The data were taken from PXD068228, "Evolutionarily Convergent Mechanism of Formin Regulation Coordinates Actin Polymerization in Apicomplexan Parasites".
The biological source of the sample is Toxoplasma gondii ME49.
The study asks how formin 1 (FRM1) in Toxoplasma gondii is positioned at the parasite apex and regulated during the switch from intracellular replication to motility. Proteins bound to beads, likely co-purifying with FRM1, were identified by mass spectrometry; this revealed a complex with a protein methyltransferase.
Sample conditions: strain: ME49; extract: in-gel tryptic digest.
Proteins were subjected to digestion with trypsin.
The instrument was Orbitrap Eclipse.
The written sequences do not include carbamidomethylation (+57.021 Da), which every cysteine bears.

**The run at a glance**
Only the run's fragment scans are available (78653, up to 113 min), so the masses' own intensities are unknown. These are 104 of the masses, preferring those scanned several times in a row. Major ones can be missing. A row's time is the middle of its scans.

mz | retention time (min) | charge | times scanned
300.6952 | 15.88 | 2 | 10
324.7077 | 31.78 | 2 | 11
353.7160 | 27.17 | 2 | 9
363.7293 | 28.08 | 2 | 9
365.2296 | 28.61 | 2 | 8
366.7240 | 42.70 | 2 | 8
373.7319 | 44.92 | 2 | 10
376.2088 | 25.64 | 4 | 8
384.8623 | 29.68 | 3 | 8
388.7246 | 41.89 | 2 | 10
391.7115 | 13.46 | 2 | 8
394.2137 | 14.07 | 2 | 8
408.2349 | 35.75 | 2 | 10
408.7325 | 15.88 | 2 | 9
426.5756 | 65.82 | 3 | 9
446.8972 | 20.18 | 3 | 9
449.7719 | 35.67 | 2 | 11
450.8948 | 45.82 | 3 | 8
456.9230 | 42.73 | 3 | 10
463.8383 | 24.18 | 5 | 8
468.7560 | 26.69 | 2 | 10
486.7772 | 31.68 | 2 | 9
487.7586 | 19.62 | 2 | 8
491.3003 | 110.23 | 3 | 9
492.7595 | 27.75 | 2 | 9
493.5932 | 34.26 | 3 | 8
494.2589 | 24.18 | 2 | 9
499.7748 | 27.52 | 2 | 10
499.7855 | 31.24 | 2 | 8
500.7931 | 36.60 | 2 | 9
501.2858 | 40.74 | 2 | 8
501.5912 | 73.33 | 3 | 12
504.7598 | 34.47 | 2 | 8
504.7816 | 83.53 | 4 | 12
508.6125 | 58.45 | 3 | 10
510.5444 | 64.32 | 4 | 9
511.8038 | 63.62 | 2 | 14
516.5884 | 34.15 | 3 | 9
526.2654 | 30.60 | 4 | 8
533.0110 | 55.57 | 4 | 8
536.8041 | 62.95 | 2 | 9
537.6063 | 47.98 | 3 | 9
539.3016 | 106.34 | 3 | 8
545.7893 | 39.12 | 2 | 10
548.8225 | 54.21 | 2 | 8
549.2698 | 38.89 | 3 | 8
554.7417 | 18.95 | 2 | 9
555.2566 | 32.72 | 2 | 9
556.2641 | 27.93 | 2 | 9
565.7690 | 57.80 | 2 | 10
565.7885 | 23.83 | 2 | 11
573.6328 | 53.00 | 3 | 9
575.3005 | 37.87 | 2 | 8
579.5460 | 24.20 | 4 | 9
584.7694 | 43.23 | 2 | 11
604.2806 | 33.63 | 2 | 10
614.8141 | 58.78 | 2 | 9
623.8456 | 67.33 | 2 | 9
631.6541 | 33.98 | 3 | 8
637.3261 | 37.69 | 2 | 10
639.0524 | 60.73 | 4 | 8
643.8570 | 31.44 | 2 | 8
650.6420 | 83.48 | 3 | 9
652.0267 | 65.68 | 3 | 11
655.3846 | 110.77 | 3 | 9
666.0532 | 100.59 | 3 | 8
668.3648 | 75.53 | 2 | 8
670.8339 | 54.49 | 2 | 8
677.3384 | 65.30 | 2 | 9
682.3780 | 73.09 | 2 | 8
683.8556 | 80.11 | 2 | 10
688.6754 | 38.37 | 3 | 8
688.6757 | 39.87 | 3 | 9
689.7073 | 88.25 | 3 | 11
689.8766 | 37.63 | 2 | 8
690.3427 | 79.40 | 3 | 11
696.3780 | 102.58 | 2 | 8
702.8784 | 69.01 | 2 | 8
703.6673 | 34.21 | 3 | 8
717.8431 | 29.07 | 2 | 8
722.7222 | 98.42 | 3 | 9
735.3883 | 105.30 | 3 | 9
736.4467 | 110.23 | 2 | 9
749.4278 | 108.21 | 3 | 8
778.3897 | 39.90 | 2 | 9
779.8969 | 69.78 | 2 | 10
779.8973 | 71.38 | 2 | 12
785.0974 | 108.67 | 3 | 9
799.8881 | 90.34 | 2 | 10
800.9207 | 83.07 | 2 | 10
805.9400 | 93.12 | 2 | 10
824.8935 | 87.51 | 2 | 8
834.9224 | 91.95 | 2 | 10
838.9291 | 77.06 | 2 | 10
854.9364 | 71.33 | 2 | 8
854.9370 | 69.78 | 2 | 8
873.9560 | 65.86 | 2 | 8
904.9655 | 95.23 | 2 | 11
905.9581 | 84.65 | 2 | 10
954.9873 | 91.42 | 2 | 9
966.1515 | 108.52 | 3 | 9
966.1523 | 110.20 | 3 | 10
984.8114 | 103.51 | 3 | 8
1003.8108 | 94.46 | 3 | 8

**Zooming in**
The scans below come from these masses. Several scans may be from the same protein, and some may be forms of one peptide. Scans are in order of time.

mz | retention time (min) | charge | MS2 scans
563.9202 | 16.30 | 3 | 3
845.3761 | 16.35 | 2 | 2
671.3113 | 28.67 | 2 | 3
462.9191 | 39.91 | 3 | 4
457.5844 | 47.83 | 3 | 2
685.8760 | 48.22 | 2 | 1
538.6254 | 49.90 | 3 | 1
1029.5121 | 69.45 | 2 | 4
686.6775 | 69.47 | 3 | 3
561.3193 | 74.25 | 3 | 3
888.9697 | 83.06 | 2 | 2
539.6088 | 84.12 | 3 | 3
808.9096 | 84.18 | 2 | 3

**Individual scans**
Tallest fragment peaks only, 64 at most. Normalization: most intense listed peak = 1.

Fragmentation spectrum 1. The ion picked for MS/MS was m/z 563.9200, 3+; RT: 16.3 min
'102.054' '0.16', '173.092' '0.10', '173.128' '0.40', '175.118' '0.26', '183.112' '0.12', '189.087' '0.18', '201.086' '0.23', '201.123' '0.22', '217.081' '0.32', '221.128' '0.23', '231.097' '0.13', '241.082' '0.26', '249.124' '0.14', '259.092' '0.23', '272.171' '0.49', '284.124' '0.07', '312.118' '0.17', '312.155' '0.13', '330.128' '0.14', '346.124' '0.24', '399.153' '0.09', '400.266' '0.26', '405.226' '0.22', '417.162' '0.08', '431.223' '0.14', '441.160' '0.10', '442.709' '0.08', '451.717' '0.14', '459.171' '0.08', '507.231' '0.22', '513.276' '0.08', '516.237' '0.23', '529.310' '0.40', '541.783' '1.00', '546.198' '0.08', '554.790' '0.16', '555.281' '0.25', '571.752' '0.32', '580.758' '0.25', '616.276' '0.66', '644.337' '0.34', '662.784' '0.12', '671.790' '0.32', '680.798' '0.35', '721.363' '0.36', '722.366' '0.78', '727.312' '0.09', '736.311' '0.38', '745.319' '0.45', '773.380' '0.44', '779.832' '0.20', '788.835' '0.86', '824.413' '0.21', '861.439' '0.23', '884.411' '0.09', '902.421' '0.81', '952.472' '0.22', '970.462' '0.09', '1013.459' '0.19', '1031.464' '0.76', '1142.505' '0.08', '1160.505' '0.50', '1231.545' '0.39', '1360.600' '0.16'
Matches:
  LSEEAEEEEDEKPR [very high]
From: Nucleolar protein 5, putative (TGME49_205510, S8F8S4)
Explained peaks:
'102.054' '0.16' <Imm-E>, '173.092' '0.10' <int EA-CO>, '173.128' '0.40' <a2>, '175.118' '0.26' <y1>, '183.112' '0.12' <b2-H2O>, '189.087' '0.18' <int SE-CO>, '201.086' '0.23' <int EA>, '201.123' '0.22' <b2>, '217.081' '0.32' <int SE>, '221.128' '0.23' <unknown>, '231.097' '0.13' <int EE-CO>, '241.082' '0.26' <int EE-H2O>, '249.124' '0.14' <unknown>, '259.092' '0.23' <int EE>, '272.171' '0.49' <y2>, '284.124' '0.07' <unknown>, '312.118' '0.17' <int EEA-H2O>, '312.155' '0.13' <b3-H2O>, '330.128' '0.14' <int EEA>, '346.124' '0.24' <int SEE>, '399.153' '0.09' <unknown>, '400.266' '0.26' <y3>, '405.226' '0.22' <unknown>, '417.162' '0.08' <int SEEA>, '431.223' '0.14' <unknown>, '441.160' '0.10' <unknown>, '442.709' '0.08' <y7-H2O(2+)>, '451.717' '0.14' <y7(2+)>, '459.171' '0.08' <int EEAE>, '507.231' '0.22' <y8-H2O(2+)>, '513.276' '0.08' <unknown>, '516.237' '0.23' <y8(2+)>, '529.310' '0.40' <y4>, '541.783' '1.00' <unknown>, '546.198' '0.08' <unknown>, '554.790' '0.16' <unknown>, '555.281' '0.25' <unknown>, '571.752' '0.32' <y9-H2O(2+)>, '580.758' '0.25' <y9(2+)>, '616.276' '0.66' <y10(2+)>, '644.337' '0.34' <y5>, '662.784' '0.12' <unknown>, '671.790' '0.32' <y11-H2O(2+)>, '680.798' '0.35' <y11(2+)>, '721.363' '0.36' <unknown>, '722.366' '0.78' <unknown>, '727.312' '0.09' <unknown>, '736.311' '0.38' <y12-H2O(2+)>, '745.319' '0.45' <y12(2+)>, '773.380' '0.44' <y6>, '779.832' '0.20' <y13-H2O(2+)>, '788.835' '0.86' <y13(2+)>, '824.413' '0.21' <unknown>, '861.439' '0.23' <unknown>, '884.411' '0.09' <y7-H2O>, '902.421' '0.81' <y7>, '952.472' '0.22' <unknown>, '970.462' '0.09' <unknown>, '1013.459' '0.19' <y8-H2O>, '1031.464' '0.76' <y8>, '1142.505' '0.08' <y9-H2O>, '1160.505' '0.50' <y9>, '1231.545' '0.39' <y10>, '1360.600' '0.16' <y11>

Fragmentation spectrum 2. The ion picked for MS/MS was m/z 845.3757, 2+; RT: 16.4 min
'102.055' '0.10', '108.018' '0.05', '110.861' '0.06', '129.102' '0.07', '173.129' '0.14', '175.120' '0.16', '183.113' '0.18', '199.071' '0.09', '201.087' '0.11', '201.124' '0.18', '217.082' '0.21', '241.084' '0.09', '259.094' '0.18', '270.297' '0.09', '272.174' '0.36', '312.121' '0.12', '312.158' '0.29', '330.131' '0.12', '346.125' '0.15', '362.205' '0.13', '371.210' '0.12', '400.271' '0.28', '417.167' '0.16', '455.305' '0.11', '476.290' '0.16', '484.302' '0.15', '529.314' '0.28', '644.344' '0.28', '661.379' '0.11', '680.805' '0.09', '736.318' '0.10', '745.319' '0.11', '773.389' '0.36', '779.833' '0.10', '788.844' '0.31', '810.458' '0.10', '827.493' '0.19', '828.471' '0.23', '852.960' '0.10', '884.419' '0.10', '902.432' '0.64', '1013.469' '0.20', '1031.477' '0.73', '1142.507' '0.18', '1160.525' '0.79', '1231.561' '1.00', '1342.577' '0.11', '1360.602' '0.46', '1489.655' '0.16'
Same neutral mass as scan 1, in a different charge state and at about the same time. Recurring here: scan 1's y7, y8, y9, y10, y11, y11(2+), y12(2+) and y13(2+).
Matches:
  LSEEAEEEEDEKPR [very high]
From: Nucleolar protein 5, putative (TGME49_205510, S8F8S4)
Explained peaks:
'102.055' '0.10' <Imm-E>, '108.018' '0.05' <unknown>, '110.861' '0.06' <unknown>, '129.102' '0.07' <unknown>, '173.129' '0.14' <a2>, '175.120' '0.16' <y1>, '183.113' '0.18' <b2-H2O>, '199.071' '0.09' <unknown>, '201.087' '0.11' <int EA>, '201.124' '0.18' <b2>, '217.082' '0.21' <int SE>, '241.084' '0.09' <int EE-H2O>, '259.094' '0.18' <int EE>, '270.297' '0.09' <unknown>, '272.174' '0.36' <y2>, '312.121' '0.12' <unknown>, '312.158' '0.29' <b3-H2O>, '330.131' '0.12' <unknown>, '346.125' '0.15' <unknown>, '362.205' '0.13' <unknown>, '371.210' '0.12' <unknown>, '400.271' '0.28' <y3>, '417.167' '0.16' <int SEEA>, '455.305' '0.11' <unknown>, '476.290' '0.16' <unknown>, '484.302' '0.15' <unknown>, '529.314' '0.28' <y4>, '644.344' '0.28' <y5>, '661.379' '0.11' <unknown>, '680.805' '0.09' <y11(2+)>, '736.318' '0.10' <y12-H2O(2+)>, '745.319' '0.11' <y12(2+)>, '773.389' '0.36' <y6>, '779.833' '0.10' <y13-H2O(2+)>, '788.844' '0.31' <y13(2+)>, '810.458' '0.10' <unknown>, '827.493' '0.19' <unknown>, '828.471' '0.23' <unknown>, '852.960' '0.10' <unknown>, '884.419' '0.10' <y7-H2O>, '902.432' '0.64' <y7>, '1013.469' '0.20' <y8-H2O>, '1031.477' '0.73' <y8>, '1142.507' '0.18' <y9-H2O>, '1160.525' '0.79' <y9>, '1231.561' '1.00' <y10>, '1342.577' '0.11' <unknown>, '1360.602' '0.46' <y11>, '1489.655' '0.16' <y12>

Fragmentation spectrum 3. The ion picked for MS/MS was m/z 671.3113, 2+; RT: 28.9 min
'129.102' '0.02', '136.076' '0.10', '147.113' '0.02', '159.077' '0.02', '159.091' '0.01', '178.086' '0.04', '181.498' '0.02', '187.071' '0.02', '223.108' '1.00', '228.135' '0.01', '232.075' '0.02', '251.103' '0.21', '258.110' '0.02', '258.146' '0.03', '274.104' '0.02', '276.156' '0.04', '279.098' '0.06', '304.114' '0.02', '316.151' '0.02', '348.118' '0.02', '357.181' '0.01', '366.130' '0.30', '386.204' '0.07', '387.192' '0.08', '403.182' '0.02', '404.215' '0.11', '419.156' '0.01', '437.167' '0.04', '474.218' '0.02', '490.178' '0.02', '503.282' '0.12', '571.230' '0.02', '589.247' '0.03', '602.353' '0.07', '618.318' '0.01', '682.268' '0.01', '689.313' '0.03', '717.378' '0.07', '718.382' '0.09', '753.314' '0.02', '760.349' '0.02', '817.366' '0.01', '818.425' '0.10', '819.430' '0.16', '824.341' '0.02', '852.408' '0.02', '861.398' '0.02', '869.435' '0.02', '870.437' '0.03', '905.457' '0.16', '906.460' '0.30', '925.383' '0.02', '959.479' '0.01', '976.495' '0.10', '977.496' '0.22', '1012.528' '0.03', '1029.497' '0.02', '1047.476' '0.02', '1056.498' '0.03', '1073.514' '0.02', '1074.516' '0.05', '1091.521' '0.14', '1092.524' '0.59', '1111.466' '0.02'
Matches:
  SYDASTDVVQEK [very high]
From: Nucleolar protein 5, putative (TGME49_205510, S8F8S4)
Explained peaks:
'129.102' '0.02' <y1-H2O>, '136.076' '0.10' <Imm-Y>, '147.113' '0.02' <y1>, '159.077' '0.02' <int AS>, '159.091' '0.01' <unknown>, '178.086' '0.04' <unknown>, '181.498' '0.02' <unknown>, '187.071' '0.02' <int DA>, '223.108' '1.00' <a2>, '228.135' '0.01' <int VQ>, '232.075' '0.02' <unknown>, '251.103' '0.21' <b2>, '258.110' '0.02' <int QE>, '258.146' '0.03' <y2-H2O>, '274.104' '0.02' <int DAS>, '276.156' '0.04' <y2>, '279.098' '0.06' <int YD>, '304.114' '0.02' <int STD>, '316.151' '0.02' <int TDV>, '348.118' '0.02' <b3-H2O>, '357.181' '0.01' <unknown>, '366.130' '0.30' <b3>, '386.204' '0.07' <y3-H2O>, '387.192' '0.08' <y3-NH3>, '403.182' '0.02' <int STDV>, '404.215' '0.11' <y3>, '419.156' '0.01' <b4-H2O>, '437.167' '0.04' <b4>, '474.218' '0.02' <unknown>, '490.178' '0.02' <unknown>, '503.282' '0.12' <y4>, '571.230' '0.02' <unknown>, '589.247' '0.03' <unknown>, '602.353' '0.07' <y5>, '618.318' '0.01' <unknown>, '682.268' '0.01' <unknown>, '689.313' '0.03' <unknown>, '717.378' '0.07' <y6>, '718.382' '0.09' <unknown>, '753.314' '0.02' <unknown>, '760.349' '0.02' <unknown>, '817.366' '0.01' <unknown>, '818.425' '0.10' <y7>, '819.430' '0.16' <unknown>, '824.341' '0.02' <unknown>, '852.408' '0.02' <unknown>, '861.398' '0.02' <unknown>, '869.435' '0.02' <unknown>, '870.437' '0.03' <unknown>, '905.457' '0.16' <y8>, '906.460' '0.30' <unknown>, '925.383' '0.02' <unknown>, '959.479' '0.01' <unknown>, '976.495' '0.10' <y9>, '977.496' '0.22' <unknown>, '1012.528' '0.03' <unknown>, '1029.497' '0.02' <unknown>, '1047.476' '0.02' <unknown>, '1056.498' '0.03' <unknown>, '1073.514' '0.02' <y10-H2O>, '1074.516' '0.05' <unknown>, '1091.521' '0.14' <y10>, '1092.524' '0.59' <unknown>, '1111.466' '0.02' <unknown>
Likely also present: ACWTAAEACM[+15.9949]R, 2+, precursor 671.77. Ions: b2 (232.075), y5 (682.268), y7 (824.341), y8 (925.383), y9 (1111.466)

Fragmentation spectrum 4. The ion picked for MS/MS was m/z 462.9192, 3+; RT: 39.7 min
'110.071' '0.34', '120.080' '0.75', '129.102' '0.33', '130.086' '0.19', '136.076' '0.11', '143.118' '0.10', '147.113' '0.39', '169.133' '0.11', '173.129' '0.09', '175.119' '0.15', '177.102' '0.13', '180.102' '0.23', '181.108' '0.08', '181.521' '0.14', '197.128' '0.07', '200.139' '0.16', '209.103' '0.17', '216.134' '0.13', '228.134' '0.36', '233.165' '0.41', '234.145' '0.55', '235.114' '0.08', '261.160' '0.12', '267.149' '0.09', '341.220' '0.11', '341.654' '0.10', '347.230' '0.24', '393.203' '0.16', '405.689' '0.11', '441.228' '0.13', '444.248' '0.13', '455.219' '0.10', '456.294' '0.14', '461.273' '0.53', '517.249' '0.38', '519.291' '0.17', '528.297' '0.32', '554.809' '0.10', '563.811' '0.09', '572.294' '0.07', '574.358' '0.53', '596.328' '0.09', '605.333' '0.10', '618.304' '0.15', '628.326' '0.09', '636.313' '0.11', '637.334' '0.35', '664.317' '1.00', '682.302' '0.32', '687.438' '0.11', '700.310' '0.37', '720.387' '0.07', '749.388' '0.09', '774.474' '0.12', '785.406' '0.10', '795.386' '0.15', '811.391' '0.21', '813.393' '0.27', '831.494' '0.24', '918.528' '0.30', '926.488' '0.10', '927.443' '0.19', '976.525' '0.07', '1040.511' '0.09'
Matches:
  LM[+15.9949]AHSGSLLNLSK [very high]
From: Nucleolar protein 5, putative (TGME49_205510, S8F8S4)
Explained peaks:
'110.071' '0.34' <Imm-H>, '120.080' '0.75' <unknown>, '129.102' '0.33' <y1-H2O>, '130.086' '0.19' <y1-NH3>, '136.076' '0.11' <unknown>, '143.118' '0.10' <unknown>, '147.113' '0.39' <y1>, '169.133' '0.11' <unknown>, '173.129' '0.09' <unknown>, '175.119' '0.15' <unknown>, '177.102' '0.13' <unknown>, '180.102' '0.23' <unknown>, '181.108' '0.08' <int AH-CO>, '181.521' '0.14' <unknown>, '197.128' '0.07' <b2-CH4SO>, '200.139' '0.16' <int LN-CO>, '209.103' '0.17' <int AH>, '216.134' '0.13' <y2-H2O>, '228.134' '0.36' <int LN>, '233.165' '0.41' <unknown>, '234.145' '0.55' <y2>, '235.114' '0.08' <b4(2+)>, '261.160' '0.12' <unknown>, '267.149' '0.09' <unknown>, '341.220' '0.11' <int LLN>, '341.654' '0.10' <b7-H2O(2+)>, '347.230' '0.24' <y3>, '393.203' '0.16' <unknown>, '405.689' '0.11' <unknown>, '441.228' '0.13' <unknown>, '444.248' '0.13' <y4-NH3>, '455.219' '0.10' <unknown>, '456.294' '0.14' <unknown>, '461.273' '0.53' <y4>, '517.249' '0.38' <unknown>, '519.291' '0.17' <y10-H2O(2+)>, '528.297' '0.32' <y10(2+)>, '554.809' '0.10' <y11-H2O(2+)>, '563.811' '0.09' <y11(2+)>, '572.294' '0.07' <unknown>, '574.358' '0.53' <y5>, '596.328' '0.09' <unknown>, '605.333' '0.10' <y12-CH4SO(2+)>, '618.304' '0.15' <unknown>, '628.326' '0.09' <y12-H2O(2+)>, '636.313' '0.11' <unknown>, '637.334' '0.35' <y12(2+)>, '664.317' '1.00' <unknown>, '682.302' '0.32' <b7-H2O>, '687.438' '0.11' <y6>, '700.310' '0.37' <b7>, '720.387' '0.07' <unknown>, '749.388' '0.09' <unknown>, '774.474' '0.12' <y7>, '785.406' '0.10' <unknown>, '795.386' '0.15' <b8-H2O>, '811.391' '0.21' <unknown>, '813.393' '0.27' <b8>, '831.494' '0.24' <y8>, '918.528' '0.30' <y9>, '926.488' '0.10' <unknown>, '927.443' '0.19' <unknown>, '976.525' '0.07' <b10-CH4SO>, '1040.511' '0.09' <b10>
Likely also present: LFFGGNNR, 2+, precursor 462.74. Ions: y1 (175.119), b2 (261.160), y5 (517.249), b6 (636.313), y6 (664.317), y7 (811.391)

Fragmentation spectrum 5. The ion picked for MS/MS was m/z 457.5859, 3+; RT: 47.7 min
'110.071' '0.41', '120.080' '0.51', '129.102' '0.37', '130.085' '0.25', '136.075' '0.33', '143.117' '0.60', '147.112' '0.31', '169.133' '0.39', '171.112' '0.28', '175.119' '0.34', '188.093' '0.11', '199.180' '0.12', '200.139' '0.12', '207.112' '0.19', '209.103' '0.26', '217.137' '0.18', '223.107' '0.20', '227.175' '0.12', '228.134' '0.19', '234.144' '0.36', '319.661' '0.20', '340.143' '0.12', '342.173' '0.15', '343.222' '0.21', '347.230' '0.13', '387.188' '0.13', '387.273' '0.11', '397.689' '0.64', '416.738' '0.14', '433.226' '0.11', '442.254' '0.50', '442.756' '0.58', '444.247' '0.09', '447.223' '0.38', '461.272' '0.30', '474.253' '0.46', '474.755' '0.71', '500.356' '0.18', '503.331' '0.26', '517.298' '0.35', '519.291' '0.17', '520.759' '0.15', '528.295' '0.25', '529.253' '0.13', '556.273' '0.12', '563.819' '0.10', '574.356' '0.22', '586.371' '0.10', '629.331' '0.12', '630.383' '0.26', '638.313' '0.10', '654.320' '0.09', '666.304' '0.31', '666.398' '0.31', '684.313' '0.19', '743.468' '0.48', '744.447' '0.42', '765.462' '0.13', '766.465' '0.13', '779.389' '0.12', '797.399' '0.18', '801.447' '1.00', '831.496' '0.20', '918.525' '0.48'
Compared with scan 4, the neutral mass is about 16.00 Da lighter. Shared peaks include that scan's y2, y3, y4, y5, y8, y9, y10(2+) and y11(2+). Moved by the same mass, divided by the ion's charge: that scan's b7 to 684.313, b8 to 797.399, y12(2+) to 629.331.
Matches:
  LMAHSGSLLNLSK [very high]
From: Nucleolar protein 5, putative (TGME49_205510, S8F8S4)
Explained peaks:
'110.071' '0.41' <Imm-H>, '120.080' '0.51' <unknown>, '129.102' '0.37' <y1-H2O>, '130.085' '0.25' <y1-NH3>, '136.075' '0.33' <unknown>, '143.117' '0.60' <unknown>, '147.112' '0.31' <y1>, '169.133' '0.39' <unknown>, '171.112' '0.28' <unknown>, '175.119' '0.34' <unknown>, '188.093' '0.11' <unknown>, '199.180' '0.12' <unknown>, '200.139' '0.12' <unknown>, '207.112' '0.19' <unknown>, '209.103' '0.26' <unknown>, '217.137' '0.18' <a2>, '223.107' '0.20' <unknown>, '227.175' '0.12' <unknown>, '228.134' '0.19' <unknown>, '234.144' '0.36' <y2>, '319.661' '0.20' <unknown>, '340.143' '0.12' <int MAH>, '342.173' '0.15' <unknown>, '343.222' '0.21' <unknown>, '347.230' '0.13' <y3>, '387.188' '0.13' <unknown>, '387.273' '0.11' <unknown>, '397.689' '0.64' <unknown>, '416.738' '0.14' <unknown>, '433.226' '0.11' <unknown>, '442.254' '0.50' <unknown>, '442.756' '0.58' <unknown>, '444.247' '0.09' <y4-NH3>, '447.223' '0.38' <unknown>, '461.272' '0.30' <y4>, '474.253' '0.46' <unknown>, '474.755' '0.71' <unknown>, '500.356' '0.18' <unknown>, '503.331' '0.26' <unknown>, '517.298' '0.35' <unknown>, '519.291' '0.17' <y10-H2O(2+)>, '520.759' '0.15' <unknown>, '528.295' '0.25' <y10(2+)>, '529.253' '0.13' <unknown>, '556.273' '0.12' <unknown>, '563.819' '0.10' <y11(2+)>, '574.356' '0.22' <y5>, '586.371' '0.10' <unknown>, '629.331' '0.12' <y12(2+)>, '630.383' '0.26' <unknown>, '638.313' '0.10' <unknown>, '654.320' '0.09' <unknown>, '666.304' '0.31' <b7-H2O>, '666.398' '0.31' <unknown>, '684.313' '0.19' <b7>, '743.468' '0.48' <unknown>, '744.447' '0.42' <unknown>, '765.462' '0.13' <unknown>, '766.465' '0.13' <unknown>, '779.389' '0.12' <b8-H2O>, '797.399' '0.18' <b8>, '801.447' '1.00' <unknown>, '831.496' '0.20' <y8>, '918.525' '0.48' <y9>

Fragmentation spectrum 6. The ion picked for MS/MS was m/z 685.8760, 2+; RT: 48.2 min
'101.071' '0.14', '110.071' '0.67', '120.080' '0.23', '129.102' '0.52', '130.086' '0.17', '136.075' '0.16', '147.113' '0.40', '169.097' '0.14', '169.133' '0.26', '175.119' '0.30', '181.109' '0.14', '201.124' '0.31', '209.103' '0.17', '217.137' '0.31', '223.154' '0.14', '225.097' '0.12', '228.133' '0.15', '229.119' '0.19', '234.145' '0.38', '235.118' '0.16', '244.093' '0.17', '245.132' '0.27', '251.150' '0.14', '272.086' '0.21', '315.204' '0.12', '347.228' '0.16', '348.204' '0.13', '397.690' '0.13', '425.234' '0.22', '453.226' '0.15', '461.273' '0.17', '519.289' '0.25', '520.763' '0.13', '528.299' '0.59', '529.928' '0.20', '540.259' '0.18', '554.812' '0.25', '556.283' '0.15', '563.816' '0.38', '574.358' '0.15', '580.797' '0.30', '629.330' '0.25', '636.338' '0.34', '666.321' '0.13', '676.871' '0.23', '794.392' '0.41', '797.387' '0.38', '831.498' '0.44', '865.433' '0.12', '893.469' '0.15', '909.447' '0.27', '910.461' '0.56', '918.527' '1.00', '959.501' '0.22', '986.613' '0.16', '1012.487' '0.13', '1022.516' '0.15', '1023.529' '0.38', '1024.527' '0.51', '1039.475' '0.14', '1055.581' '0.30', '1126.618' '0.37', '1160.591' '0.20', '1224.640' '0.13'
The same neutral mass as scan 5, at another charge. The peaks in common include scan 5's y3, y4, y5, y8, y9, y10(2+), y11(2+) and y12(2+).
Matches:
  LMAHSGSLLNLSK [very high]
From: Nucleolar protein 5, putative (TGME49_205510, S8F8S4)
Explained peaks:
'101.071' '0.14' <unknown>, '110.071' '0.67' <Imm-H>, '120.080' '0.23' <unknown>, '129.102' '0.52' <y1-H2O>, '130.086' '0.17' <y1-NH3>, '136.075' '0.16' <unknown>, '147.113' '0.40' <y1>, '169.097' '0.14' <unknown>, '169.133' '0.26' <unknown>, '175.119' '0.30' <unknown>, '181.109' '0.14' <int AH-CO>, '201.124' '0.31' <int SL>, '209.103' '0.17' <int AH>, '217.137' '0.31' <a2>, '223.154' '0.14' <unknown>, '225.097' '0.12' <int HS>, '228.133' '0.15' <int LN>, '229.119' '0.19' <unknown>, '234.145' '0.38' <y2>, '235.118' '0.16' <unknown>, '244.093' '0.17' <unknown>, '245.132' '0.27' <b2>, '251.150' '0.14' <unknown>, '272.086' '0.21' <unknown>, '315.204' '0.12' <unknown>, '347.228' '0.16' <y3>, '348.204' '0.13' <unknown>, '397.690' '0.13' <unknown>, '425.234' '0.22' <a4>, '453.226' '0.15' <b4>, '461.273' '0.17' <y4>, '519.289' '0.25' <y10-H2O(2+)>, '520.763' '0.13' <unknown>, '528.299' '0.59' <y10(2+)>, '529.928' '0.20' <unknown>, '540.259' '0.18' <b5>, '554.812' '0.25' <y11-H2O(2+)>, '556.283' '0.15' <unknown>, '563.816' '0.38' <y11(2+)>, '574.358' '0.15' <y5>, '580.797' '0.30' <unknown>, '629.330' '0.25' <y12(2+)>, '636.338' '0.34' <unknown>, '666.321' '0.13' <unknown>, '676.871' '0.23' <parent-H2O(2+)>, '794.392' '0.41' <unknown>, '797.387' '0.38' <b8>, '831.498' '0.44' <y8>, '865.433' '0.12' <unknown>, '893.469' '0.15' <unknown>, '909.447' '0.27' <unknown>, '910.461' '0.56' <unknown>, '918.527' '1.00' <y9>, '959.501' '0.22' <unknown>, '986.613' '0.16' <unknown>, '1012.487' '0.13' <unknown>, '1022.516' '0.15' <unknown>, '1023.529' '0.38' <unknown>, '1024.527' '0.51' <b10>, '1039.475' '0.14' <unknown>, '1055.581' '0.30' <y10>, '1126.618' '0.37' <y11>, '1160.591' '0.20' <unknown>, '1224.640' '0.13' <b12>

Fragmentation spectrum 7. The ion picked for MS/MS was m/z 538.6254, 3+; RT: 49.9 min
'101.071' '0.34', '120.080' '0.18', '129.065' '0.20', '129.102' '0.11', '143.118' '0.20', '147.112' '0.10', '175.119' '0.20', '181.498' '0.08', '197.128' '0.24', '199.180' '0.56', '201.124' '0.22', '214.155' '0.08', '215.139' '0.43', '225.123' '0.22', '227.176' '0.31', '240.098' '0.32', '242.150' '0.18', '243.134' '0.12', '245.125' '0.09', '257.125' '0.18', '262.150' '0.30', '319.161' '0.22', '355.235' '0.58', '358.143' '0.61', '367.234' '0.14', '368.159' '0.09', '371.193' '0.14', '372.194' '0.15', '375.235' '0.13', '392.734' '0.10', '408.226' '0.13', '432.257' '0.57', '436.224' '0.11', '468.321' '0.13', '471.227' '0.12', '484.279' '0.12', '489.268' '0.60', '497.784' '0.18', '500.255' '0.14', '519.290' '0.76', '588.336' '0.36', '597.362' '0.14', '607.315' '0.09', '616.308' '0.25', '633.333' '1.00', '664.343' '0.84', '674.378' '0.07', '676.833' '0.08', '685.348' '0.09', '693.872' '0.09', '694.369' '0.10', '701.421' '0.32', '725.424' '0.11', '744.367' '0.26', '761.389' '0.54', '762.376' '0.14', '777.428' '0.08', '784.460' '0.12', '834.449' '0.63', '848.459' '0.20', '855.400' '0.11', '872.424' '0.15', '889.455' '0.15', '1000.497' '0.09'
Matches:
  LLQLEQQQNSGLSR [very high]
From: Nucleolar protein 5, putative (TGME49_205510, S8F8S4)
Explained peaks:
'101.071' '0.34' <Imm-Q>, '120.080' '0.18' <unknown>, '129.065' '0.20' <unknown>, '129.102' '0.11' <unknown>, '143.118' '0.20' <unknown>, '147.112' '0.10' <unknown>, '175.119' '0.20' <y1>, '181.498' '0.08' <unknown>, '197.128' '0.24' <unknown>, '199.180' '0.56' <a2>, '201.124' '0.22' <int LS>, '214.155' '0.08' <int LQ-CO>, '215.139' '0.43' <unknown>, '225.123' '0.22' <unknown>, '227.176' '0.31' <b2>, '240.098' '0.32' <unknown>, '242.150' '0.18' <int LQ>, '243.134' '0.12' <unknown>, '245.125' '0.09' <y2-NH3>, '257.125' '0.18' <int QQ>, '262.150' '0.30' <y2>, '319.161' '0.22' <unknown>, '355.235' '0.58' <b3>, '358.143' '0.61' <unknown>, '367.234' '0.14' <unknown>, '368.159' '0.09' <unknown>, '371.193' '0.14' <int QLE>, '372.194' '0.15' <y7-H2O(2+)>, '375.235' '0.13' <y3>, '392.734' '0.10' <unknown>, '408.226' '0.13' <unknown>, '432.257' '0.57' <y4>, '436.224' '0.11' <y8-H2O(2+)>, '468.321' '0.13' <b4>, '471.227' '0.12' <unknown>, '484.279' '0.12' <int LQLE>, '489.268' '0.60' <unknown>, '497.784' '0.18' <unknown>, '500.255' '0.14' <y9-H2O(2+)>, '519.290' '0.76' <y5>, '588.336' '0.36' <unknown>, '597.362' '0.14' <b5>, '607.315' '0.09' <unknown>, '616.308' '0.25' <y6-NH3>, '633.333' '1.00' <y6>, '664.343' '0.84' <unknown>, '674.378' '0.07' <unknown>, '676.833' '0.08' <unknown>, '685.348' '0.09' <y12-H2O(2+)>, '693.872' '0.09' <unknown>, '694.369' '0.10' <unknown>, '701.421' '0.32' <unknown>, '725.424' '0.11' <b6>, '744.367' '0.26' <y7-NH3>, '761.389' '0.54' <y7>, '762.376' '0.14' <unknown>, '777.428' '0.08' <unknown>, '784.460' '0.12' <unknown>, '834.449' '0.63' <unknown>, '848.459' '0.20' <unknown>, '855.400' '0.11' <unknown>, '872.424' '0.15' <y8-NH3>, '889.455' '0.15' <y8>, '1000.497' '0.09' <y9-NH3>
Likely also present: EIGIGAQFGGK, 2+, precursor 538.79. Ions: y1 (147.112), b2 (243.134), y4 (408.226), y7 (664.343), y8 (777.428), y9 (834.449)

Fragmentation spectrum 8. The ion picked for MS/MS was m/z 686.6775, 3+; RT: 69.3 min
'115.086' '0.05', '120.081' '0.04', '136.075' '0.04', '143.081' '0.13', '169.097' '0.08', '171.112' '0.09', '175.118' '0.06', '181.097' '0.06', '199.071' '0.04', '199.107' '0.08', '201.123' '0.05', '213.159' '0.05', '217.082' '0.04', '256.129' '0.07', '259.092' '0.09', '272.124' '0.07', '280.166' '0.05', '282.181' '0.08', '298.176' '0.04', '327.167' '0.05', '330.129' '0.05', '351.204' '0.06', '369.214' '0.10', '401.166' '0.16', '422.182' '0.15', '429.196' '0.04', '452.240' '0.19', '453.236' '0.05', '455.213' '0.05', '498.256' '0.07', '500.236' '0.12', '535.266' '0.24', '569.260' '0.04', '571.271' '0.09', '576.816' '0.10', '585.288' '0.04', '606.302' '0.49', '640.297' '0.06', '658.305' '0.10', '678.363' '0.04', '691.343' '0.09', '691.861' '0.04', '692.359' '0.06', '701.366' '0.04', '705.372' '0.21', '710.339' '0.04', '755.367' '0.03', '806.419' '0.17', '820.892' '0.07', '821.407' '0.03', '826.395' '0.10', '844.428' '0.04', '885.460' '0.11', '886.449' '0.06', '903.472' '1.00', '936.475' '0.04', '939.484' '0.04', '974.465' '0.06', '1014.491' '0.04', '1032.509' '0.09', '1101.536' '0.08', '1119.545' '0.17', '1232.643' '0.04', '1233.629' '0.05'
Matches:
  AAEEVASPALSEPTVAISCR [very high]
From: Nucleolar protein 5, putative (TGME49_205510, S8F8S4)
Explained peaks:
'115.086' '0.05' <a2>, '120.081' '0.04' <unknown>, '136.075' '0.04' <unknown>, '143.081' '0.13' <b2>, '169.097' '0.08' <int PA>, '171.112' '0.09' <int VA>, '175.118' '0.06' <y1>, '181.097' '0.06' <int PT-H2O>, '199.071' '0.04' <int SE-H2O>, '199.107' '0.08' <int PT>, '201.123' '0.05' <int LS>, '213.159' '0.05' <unknown>, '217.082' '0.04' <int SE>, '256.129' '0.07' <int ASP>, '259.092' '0.09' <int EE>, '272.124' '0.07' <b3>, '280.166' '0.05' <int PTV-H2O>, '282.181' '0.08' <int PAL>, '298.176' '0.04' <int PTV>, '327.167' '0.05' <int ASPA>, '330.129' '0.05' <int AEE>, '351.204' '0.06' <unknown>, '369.214' '0.10' <int SPAL>, '401.166' '0.16' <b4>, '422.182' '0.15' <y3>, '429.196' '0.04' <int AEEV>, '452.240' '0.19' <y8(2+)>, '453.236' '0.05' <unknown>, '455.213' '0.05' <unknown>, '498.256' '0.07' <int PALSE>, '500.236' '0.12' <b5>, '535.266' '0.24' <y4>, '569.260' '0.04' <unknown>, '571.271' '0.09' <b6>, '576.816' '0.10' <unknown>, '585.288' '0.04' <unknown>, '606.302' '0.49' <y5>, '640.297' '0.06' <b7-H2O>, '658.305' '0.10' <b7>, '678.363' '0.04' <unknown>, '691.343' '0.09' <unknown>, '691.861' '0.04' <y13-H2O(2+)>, '692.359' '0.06' <y13-H2O(2+) isotope>, '701.366' '0.04' <unknown>, '705.372' '0.21' <y6>, '710.339' '0.04' <unknown>, '755.367' '0.03' <unknown>, '806.419' '0.17' <y7>, '820.892' '0.07' <unknown>, '821.407' '0.03' <unknown>, '826.395' '0.10' <b9>, '844.428' '0.04' <unknown>, '885.460' '0.11' <y8-H2O>, '886.449' '0.06' <y8-NH3>, '903.472' '1.00' <y8>, '936.475' '0.04' <unknown>, '939.484' '0.04' <b10>, '974.465' '0.06' <unknown>, '1014.491' '0.04' <unknown>, '1032.509' '0.09' <y9>, '1101.536' '0.08' <y10-H2O>, '1119.545' '0.17' <y10>, '1232.643' '0.04' <unknown>, '1233.629' '0.05' <unknown>

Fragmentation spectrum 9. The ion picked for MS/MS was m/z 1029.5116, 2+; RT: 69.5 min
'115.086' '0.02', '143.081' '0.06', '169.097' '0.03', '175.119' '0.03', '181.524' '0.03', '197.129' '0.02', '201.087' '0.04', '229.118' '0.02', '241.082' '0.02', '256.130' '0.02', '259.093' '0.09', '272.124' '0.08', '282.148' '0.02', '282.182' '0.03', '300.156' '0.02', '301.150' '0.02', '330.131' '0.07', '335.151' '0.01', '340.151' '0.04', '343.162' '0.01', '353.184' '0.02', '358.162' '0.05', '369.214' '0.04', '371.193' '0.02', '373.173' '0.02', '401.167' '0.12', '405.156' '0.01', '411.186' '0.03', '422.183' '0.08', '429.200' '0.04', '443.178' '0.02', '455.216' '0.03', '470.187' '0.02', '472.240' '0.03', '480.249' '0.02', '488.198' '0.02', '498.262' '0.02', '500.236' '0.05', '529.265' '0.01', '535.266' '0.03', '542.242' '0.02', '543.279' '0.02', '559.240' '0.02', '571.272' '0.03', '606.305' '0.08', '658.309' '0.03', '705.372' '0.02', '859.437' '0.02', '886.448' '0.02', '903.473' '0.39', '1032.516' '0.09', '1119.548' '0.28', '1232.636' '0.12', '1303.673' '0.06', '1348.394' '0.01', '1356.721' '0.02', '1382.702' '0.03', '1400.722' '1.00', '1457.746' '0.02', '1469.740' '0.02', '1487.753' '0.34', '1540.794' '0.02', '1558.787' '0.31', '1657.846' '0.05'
Same neutral mass as scan 8, in a different charge state and at about the same time. Recurring here: that scan's y1, y3, y4, y5, y6, y8, y9 and y10.
Matches:
  AAEEVASPALSEPTVAISCR [very high]
From: Nucleolar protein 5, putative (TGME49_205510, S8F8S4)
Explained peaks:
'115.086' '0.02' <a2>, '143.081' '0.06' <b2>, '169.097' '0.03' <int PA>, '175.119' '0.03' <y1>, '181.524' '0.03' <unknown>, '197.129' '0.02' <unknown>, '201.087' '0.04' <int AE>, '229.118' '0.02' <int EV>, '241.082' '0.02' <int EE-H2O>, '256.130' '0.02' <int ASP>, '259.093' '0.09' <int EE>, '272.124' '0.08' <b3>, '282.148' '0.02' <int EVA-H2O>, '282.182' '0.03' <int PAL>, '300.156' '0.02' <int EVA>, '301.150' '0.02' <unknown>, '330.131' '0.07' <int AEE>, '335.151' '0.01' <y2>, '340.151' '0.04' <int EEV-H2O>, '343.162' '0.01' <unknown>, '353.184' '0.02' <unknown>, '358.162' '0.05' <int EEV>, '369.214' '0.04' <int SPAL>, '371.193' '0.02' <unknown>, '373.173' '0.02' <a4>, '401.167' '0.12' <b4>, '405.156' '0.01' <y3-NH3>, '411.186' '0.03' <unknown>, '422.183' '0.08' <y3>, '429.200' '0.04' <int AEEV>, '443.178' '0.02' <unknown>, '455.216' '0.03' <unknown>, '470.187' '0.02' <unknown>, '472.240' '0.03' <a5>, '480.249' '0.02' <unknown>, '488.198' '0.02' <unknown>, '498.262' '0.02' <unknown>, '500.236' '0.05' <b5>, '529.265' '0.01' <unknown>, '535.266' '0.03' <y4>, '542.242' '0.02' <unknown>, '543.279' '0.02' <a6>, '559.240' '0.02' <unknown>, '571.272' '0.03' <b6>, '606.305' '0.08' <y5>, '658.309' '0.03' <b7>, '705.372' '0.02' <y6>, '859.437' '0.02' <unknown>, '886.448' '0.02' <y8-NH3>, '903.473' '0.39' <y8>, '1032.516' '0.09' <y9>, '1119.548' '0.28' <y10>, '1232.636' '0.12' <y11>, '1303.673' '0.06' <y12>, '1348.394' '0.01' <unknown>, '1356.721' '0.02' <unknown>, '1382.702' '0.03' <y13-H2O>, '1400.722' '1.00' <y13>, '1457.746' '0.02' <unknown>, '1469.740' '0.02' <y14-H2O>, '1487.753' '0.34' <y14>, '1540.794' '0.02' <y15-H2O>, '1558.787' '0.31' <y15>, '1657.846' '0.05' <y16>

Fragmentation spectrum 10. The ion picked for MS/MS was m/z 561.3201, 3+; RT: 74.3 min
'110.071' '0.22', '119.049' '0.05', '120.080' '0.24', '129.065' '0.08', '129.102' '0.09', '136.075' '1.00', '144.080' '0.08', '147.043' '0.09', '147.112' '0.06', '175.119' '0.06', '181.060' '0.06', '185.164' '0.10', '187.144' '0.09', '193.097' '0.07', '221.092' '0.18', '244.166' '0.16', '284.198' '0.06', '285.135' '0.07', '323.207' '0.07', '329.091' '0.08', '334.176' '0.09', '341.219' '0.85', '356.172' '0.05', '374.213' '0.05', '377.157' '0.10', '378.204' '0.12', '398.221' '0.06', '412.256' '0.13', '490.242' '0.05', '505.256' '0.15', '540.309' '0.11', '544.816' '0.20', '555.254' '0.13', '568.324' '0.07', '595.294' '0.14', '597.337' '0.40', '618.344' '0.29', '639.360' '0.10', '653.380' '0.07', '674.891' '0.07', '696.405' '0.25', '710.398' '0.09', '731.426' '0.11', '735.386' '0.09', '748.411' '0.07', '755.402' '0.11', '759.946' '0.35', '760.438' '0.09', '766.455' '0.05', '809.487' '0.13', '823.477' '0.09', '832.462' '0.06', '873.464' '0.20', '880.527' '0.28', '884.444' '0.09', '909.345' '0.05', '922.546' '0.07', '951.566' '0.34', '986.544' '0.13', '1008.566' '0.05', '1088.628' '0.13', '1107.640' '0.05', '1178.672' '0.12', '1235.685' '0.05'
Matches:
  YGLLFHAALVGQAPPK [very high]
From: Nucleolar protein 5, putative (TGME49_205510, S8F8S4)
Explained peaks:
'110.071' '0.22' <Imm-H>, '119.049' '0.05' <unknown>, '120.080' '0.24' <Imm-F>, '129.065' '0.08' <unknown>, '129.102' '0.09' <y1-H2O>, '136.075' '1.00' <Imm-Y>, '144.080' '0.08' <unknown>, '147.043' '0.09' <unknown>, '147.112' '0.06' <y1>, '175.119' '0.06' <unknown>, '181.060' '0.06' <unknown>, '185.164' '0.10' <unknown>, '187.144' '0.09' <unknown>, '193.097' '0.07' <a2>, '221.092' '0.18' <b2>, '244.166' '0.16' <y2>, '284.198' '0.06' <int GLL>, '285.135' '0.07' <int FH>, '323.207' '0.07' <y3-H2O>, '329.091' '0.08' <unknown>, '334.176' '0.09' <b3>, '341.219' '0.85' <y3>, '356.172' '0.05' <int FHA>, '374.213' '0.05' <unknown>, '377.157' '0.10' <unknown>, '378.204' '0.12' <unknown>, '398.221' '0.06' <int LFH>, '412.256' '0.13' <y4>, '490.242' '0.05' <unknown>, '505.256' '0.15' <unknown>, '540.309' '0.11' <y5>, '544.816' '0.20' <y11(2+)>, '555.254' '0.13' <unknown>, '568.324' '0.07' <unknown>, '595.294' '0.14' <unknown>, '597.337' '0.40' <y6>, '618.344' '0.29' <y12(2+)>, '639.360' '0.10' <unknown>, '653.380' '0.07' <unknown>, '674.891' '0.07' <y13(2+)>, '696.405' '0.25' <y7>, '710.398' '0.09' <unknown>, '731.426' '0.11' <y14(2+)>, '735.386' '0.09' <unknown>, '748.411' '0.07' <unknown>, '755.402' '0.11' <unknown>, '759.946' '0.35' <y15(2+)>, '760.438' '0.09' <unknown>, '766.455' '0.05' <unknown>, '809.487' '0.13' <y8>, '823.477' '0.09' <unknown>, '832.462' '0.06' <unknown>, '873.464' '0.20' <b8>, '880.527' '0.28' <y9>, '884.444' '0.09' <unknown>, '909.345' '0.05' <unknown>, '922.546' '0.07' <unknown>, '951.566' '0.34' <y10>, '986.544' '0.13' <b9>, '1008.566' '0.05' <unknown>, '1088.628' '0.13' <y11>, '1107.640' '0.05' <unknown>, '1178.672' '0.12' <unknown>, '1235.685' '0.05' <y12>
Likely also present: QCGFASFEHLMQAR, 3+, precursor 561.26. Ions: y1 (175.119), y3 (374.213), y4 (505.256), y6 (755.402), y7 (884.444)

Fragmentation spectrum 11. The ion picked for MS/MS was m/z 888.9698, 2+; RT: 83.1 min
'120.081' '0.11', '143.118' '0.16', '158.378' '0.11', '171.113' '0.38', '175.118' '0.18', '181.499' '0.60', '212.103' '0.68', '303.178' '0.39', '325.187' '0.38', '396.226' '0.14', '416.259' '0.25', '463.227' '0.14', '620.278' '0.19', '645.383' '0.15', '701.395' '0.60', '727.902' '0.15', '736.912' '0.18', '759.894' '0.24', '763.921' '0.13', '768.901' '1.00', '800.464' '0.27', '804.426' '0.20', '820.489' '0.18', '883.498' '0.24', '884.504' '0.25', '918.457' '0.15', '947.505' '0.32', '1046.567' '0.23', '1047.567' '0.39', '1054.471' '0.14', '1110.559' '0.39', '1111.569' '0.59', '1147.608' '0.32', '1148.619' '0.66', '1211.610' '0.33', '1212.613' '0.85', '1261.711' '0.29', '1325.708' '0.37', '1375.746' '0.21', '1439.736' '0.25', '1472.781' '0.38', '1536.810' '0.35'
Matches:
  AVAPNLTYM[+15.9949]VGEVIGAR [very high]
From: Nucleolar protein 5, putative (TGME49_205510, S8F8S4)
Explained peaks:
'120.081' '0.11' <unknown>, '143.118' '0.16' <a2>, '158.378' '0.11' <unknown>, '171.113' '0.38' <b2>, '175.118' '0.18' <y1>, '181.499' '0.60' <unknown>, '212.103' '0.68' <unknown>, '303.178' '0.39' <y3>, '325.187' '0.38' <int PNL>, '396.226' '0.14' <int APNL>, '416.259' '0.25' <y4>, '463.227' '0.14' <unknown>, '620.278' '0.19' <unknown>, '645.383' '0.15' <unknown>, '701.395' '0.60' <y7>, '727.902' '0.15' <unknown>, '736.912' '0.18' <unknown>, '759.894' '0.24' <y14-NH3(2+)>, '763.921' '0.13' <unknown>, '768.901' '1.00' <unknown>, '800.464' '0.27' <y8>, '804.426' '0.20' <unknown>, '820.489' '0.18' <unknown>, '883.498' '0.24' <y9-CH4SO>, '884.504' '0.25' <y9-CH4SO isotope>, '918.457' '0.15' <unknown>, '947.505' '0.32' <y9>, '1046.567' '0.23' <y10-CH4SO>, '1047.567' '0.39' <unknown>, '1054.471' '0.14' <unknown>, '1110.559' '0.39' <y10>, '1111.569' '0.59' <unknown>, '1147.608' '0.32' <y11-CH4SO>, '1148.619' '0.66' <unknown>, '1211.610' '0.33' <y11>, '1212.613' '0.85' <unknown>, '1261.711' '0.29' <unknown>, '1325.708' '0.37' <unknown>, '1375.746' '0.21' <unknown>, '1439.736' '0.25' <unknown>, '1472.781' '0.38' <unknown>, '1536.810' '0.35' <unknown>

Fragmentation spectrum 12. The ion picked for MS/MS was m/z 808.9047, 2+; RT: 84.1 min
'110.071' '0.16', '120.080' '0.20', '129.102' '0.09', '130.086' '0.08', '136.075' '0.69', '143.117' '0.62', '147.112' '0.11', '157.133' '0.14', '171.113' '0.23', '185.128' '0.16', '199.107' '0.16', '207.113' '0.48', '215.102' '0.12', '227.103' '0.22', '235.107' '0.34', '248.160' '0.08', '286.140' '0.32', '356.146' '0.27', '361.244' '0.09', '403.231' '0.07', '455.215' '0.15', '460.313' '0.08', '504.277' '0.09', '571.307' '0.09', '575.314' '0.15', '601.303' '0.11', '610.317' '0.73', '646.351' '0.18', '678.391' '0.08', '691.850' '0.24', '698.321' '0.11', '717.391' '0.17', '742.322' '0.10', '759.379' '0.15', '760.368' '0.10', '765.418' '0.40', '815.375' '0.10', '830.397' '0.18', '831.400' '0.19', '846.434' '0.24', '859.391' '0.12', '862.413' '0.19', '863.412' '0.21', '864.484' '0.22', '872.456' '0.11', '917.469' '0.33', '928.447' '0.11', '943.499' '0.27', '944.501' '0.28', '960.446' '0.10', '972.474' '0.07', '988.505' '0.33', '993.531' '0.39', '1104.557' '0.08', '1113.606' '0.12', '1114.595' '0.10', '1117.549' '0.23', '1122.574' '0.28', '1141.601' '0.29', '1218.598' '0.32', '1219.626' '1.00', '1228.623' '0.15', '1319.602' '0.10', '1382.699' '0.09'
Matches:
  VDALTEAAEAAATAAGGK [high]
From: Nucleolar protein 5, putative (TGME49_205510, S8F8S4)
Explained peaks:
'110.071' '0.16' <unknown>, '120.080' '0.20' <unknown>, '129.102' '0.09' <y1-H2O>, '130.086' '0.08' <y1-NH3>, '136.075' '0.69' <unknown>, '143.117' '0.62' <unknown>, '147.112' '0.11' <y1>, '157.133' '0.14' <unknown>, '171.113' '0.23' <unknown>, '185.128' '0.16' <unknown>, '199.107' '0.16' <unknown>, '207.113' '0.48' <unknown>, '215.102' '0.12' <b2>, '227.103' '0.22' <unknown>, '235.107' '0.34' <unknown>, '248.160' '0.08' <unknown>, '286.140' '0.32' <b3>, '356.146' '0.27' <unknown>, '361.244' '0.09' <unknown>, '403.231' '0.07' <y5>, '455.215' '0.15' <unknown>, '460.313' '0.08' <unknown>, '504.277' '0.09' <y6>, '571.307' '0.09' <unknown>, '575.314' '0.15' <y7>, '601.303' '0.11' <unknown>, '610.317' '0.73' <unknown>, '646.351' '0.18' <y8>, '678.391' '0.08' <unknown>, '691.850' '0.24' <unknown>, '698.321' '0.11' <unknown>, '717.391' '0.17' <y9>, '742.322' '0.10' <unknown>, '759.379' '0.15' <y17(2+)>, '760.368' '0.10' <unknown>, '765.418' '0.40' <unknown>, '815.375' '0.10' <unknown>, '830.397' '0.18' <unknown>, '831.400' '0.19' <unknown>, '846.434' '0.24' <y10>, '859.391' '0.12' <unknown>, '862.413' '0.19' <unknown>, '863.412' '0.21' <unknown>, '864.484' '0.22' <unknown>, '872.456' '0.11' <unknown>, '917.469' '0.33' <y11>, '928.447' '0.11' <unknown>, '943.499' '0.27' <unknown>, '944.501' '0.28' <unknown>, '960.446' '0.10' <unknown>, '972.474' '0.07' <unknown>, '988.505' '0.33' <y12>, '993.531' '0.39' <unknown>, '1104.557' '0.08' <unknown>, '1113.606' '0.12' <unknown>, '1114.595' '0.10' <unknown>, '1117.549' '0.23' <y13>, '1122.574' '0.28' <unknown>, '1141.601' '0.29' <unknown>, '1218.598' '0.32' <y14>, '1219.626' '1.00' <unknown>, '1228.623' '0.15' <unknown>, '1319.602' '0.10' <unknown>, '1382.699' '0.09' <unknown>

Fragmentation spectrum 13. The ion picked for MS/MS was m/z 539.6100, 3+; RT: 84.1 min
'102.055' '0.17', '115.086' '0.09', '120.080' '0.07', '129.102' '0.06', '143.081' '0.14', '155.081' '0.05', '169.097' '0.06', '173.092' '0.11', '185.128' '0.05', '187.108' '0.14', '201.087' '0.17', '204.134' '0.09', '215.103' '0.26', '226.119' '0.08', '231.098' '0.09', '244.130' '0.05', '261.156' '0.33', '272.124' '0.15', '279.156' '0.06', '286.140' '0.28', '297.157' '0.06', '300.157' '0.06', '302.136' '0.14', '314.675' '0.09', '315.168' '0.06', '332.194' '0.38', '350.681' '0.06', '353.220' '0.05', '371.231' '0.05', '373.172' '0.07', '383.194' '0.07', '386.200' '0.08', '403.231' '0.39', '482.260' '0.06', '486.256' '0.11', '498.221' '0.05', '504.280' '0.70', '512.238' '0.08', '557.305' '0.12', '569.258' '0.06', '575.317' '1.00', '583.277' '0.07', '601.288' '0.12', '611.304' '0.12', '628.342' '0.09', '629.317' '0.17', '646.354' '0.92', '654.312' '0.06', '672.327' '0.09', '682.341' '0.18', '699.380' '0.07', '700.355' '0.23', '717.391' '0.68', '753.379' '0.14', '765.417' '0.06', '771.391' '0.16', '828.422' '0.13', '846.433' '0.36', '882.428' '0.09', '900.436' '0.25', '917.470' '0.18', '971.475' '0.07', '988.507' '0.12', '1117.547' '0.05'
The same neutral mass as scan 12, at another charge and at about the same time. The peaks in common include scan 12's y6, y7, y8, y9, y10, y11, y12 and y13.
Matches:
  VDALTEAAEAAATAAGGK [very high]
From: Nucleolar protein 5, putative (TGME49_205510, S8F8S4)
Explained peaks:
'102.055' '0.17' <Imm-E>, '115.086' '0.09' <int AA-CO>, '120.080' '0.07' <unknown>, '129.102' '0.06' <y1-H2O>, '143.081' '0.14' <int AA>, '155.081' '0.05' <int AT-H2O>, '169.097' '0.06' <unknown>, '173.092' '0.11' <int AT>, '185.128' '0.05' <int AL>, '187.108' '0.14' <a2>, '201.087' '0.17' <int EA>, '204.134' '0.09' <y2>, '215.103' '0.26' <b2>, '226.119' '0.08' <unknown>, '231.098' '0.09' <int TE>, '244.130' '0.05' <y3-NH3>, '261.156' '0.33' <y3>, '272.124' '0.15' <int EAA>, '279.156' '0.06' <y7-H2O(2+)>, '286.140' '0.28' <b3>, '297.157' '0.06' <unknown>, '300.157' '0.06' <int DAL>, '302.136' '0.14' <int TEA>, '314.675' '0.09' <y8-H2O(2+)>, '315.168' '0.06' <y4-NH3>, '332.194' '0.38' <y4>, '350.681' '0.06' <unknown>, '353.220' '0.05' <unknown>, '371.231' '0.05' <unknown>, '373.172' '0.07' <int TEAA>, '383.194' '0.07' <unknown>, '386.200' '0.08' <y5-NH3>, '403.231' '0.39' <y5>, '482.260' '0.06' <b5-H2O>, '486.256' '0.11' <unknown>, '498.221' '0.05' <unknown>, '504.280' '0.70' <y6>, '512.238' '0.08' <unknown>, '557.305' '0.12' <y7-H2O>, '569.258' '0.06' <unknown>, '575.317' '1.00' <y7>, '583.277' '0.07' <unknown>, '601.288' '0.12' <y14-NH3(2+)>, '611.304' '0.12' <b6-H2O>, '628.342' '0.09' <y8-H2O>, '629.317' '0.17' <b6>, '646.354' '0.92' <y8>, '654.312' '0.06' <unknown>, '672.327' '0.09' <unknown>, '682.341' '0.18' <b7-H2O>, '699.380' '0.07' <y9-H2O>, '700.355' '0.23' <b7>, '717.391' '0.68' <y9>, '753.379' '0.14' <b8-H2O>, '765.417' '0.06' <unknown>, '771.391' '0.16' <b8>, '828.422' '0.13' <y10-H2O>, '846.433' '0.36' <y10>, '882.428' '0.09' <b9-H2O>, '900.436' '0.25' <b9>, '917.470' '0.18' <y11>, '971.475' '0.07' <b10>, '988.507' '0.12' <y12>, '1117.547' '0.05' <y13>

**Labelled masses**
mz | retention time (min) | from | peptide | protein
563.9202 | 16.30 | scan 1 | LSEEAEEEEDEKPR | Nucleolar protein 5, putative (S8F8S4)
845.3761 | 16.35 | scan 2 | LSEEAEEEEDEKPR | Nucleolar protein 5, putative (S8F8S4)
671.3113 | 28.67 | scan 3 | SYDASTDVVQEK | Nucleolar protein 5, putative (S8F8S4)
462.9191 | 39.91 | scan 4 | LM[+15.9949]AHSGSLLNLSK | Nucleolar protein 5, putative (S8F8S4)
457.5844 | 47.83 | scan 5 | LMAHSGSLLNLSK | Nucleolar protein 5, putative (S8F8S4)
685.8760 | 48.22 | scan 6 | LMAHSGSLLNLSK | Nucleolar protein 5, putative (S8F8S4)
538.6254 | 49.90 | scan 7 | LLQLEQQQNSGLSR | Nucleolar protein 5, putative (S8F8S4)
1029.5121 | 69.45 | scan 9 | AAEEVASPALSEPTVAISCR | Nucleolar protein 5, putative (S8F8S4)
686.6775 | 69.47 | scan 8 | AAEEVASPALSEPTVAISCR | Nucleolar protein 5, putative (S8F8S4)
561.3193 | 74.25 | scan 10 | YGLLFHAALVGQAPPK | Nucleolar protein 5, putative (S8F8S4)
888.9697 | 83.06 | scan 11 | AVAPNLTYM[+15.9949]VGEVIGAR | Nucleolar protein 5, putative (S8F8S4)
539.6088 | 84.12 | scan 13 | VDALTEAAEAAATAAGGK | Nucleolar protein 5, putative (S8F8S4)
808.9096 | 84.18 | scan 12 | VDALTEAAEAAATAAGGK | Nucleolar protein 5, putative (S8F8S4)

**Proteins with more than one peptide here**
- Scans 1, 2, 3, 4, 5, 6, 7, 8, 9, 10, 11, 12 and 13: 8 peptides of Nucleolar protein 5, putative (TGME49_205510, S8F8S4). These scans cover residues 285-314, 342-357, 376-413, 420-433, 453-464 and 468-481 of its 490 residues.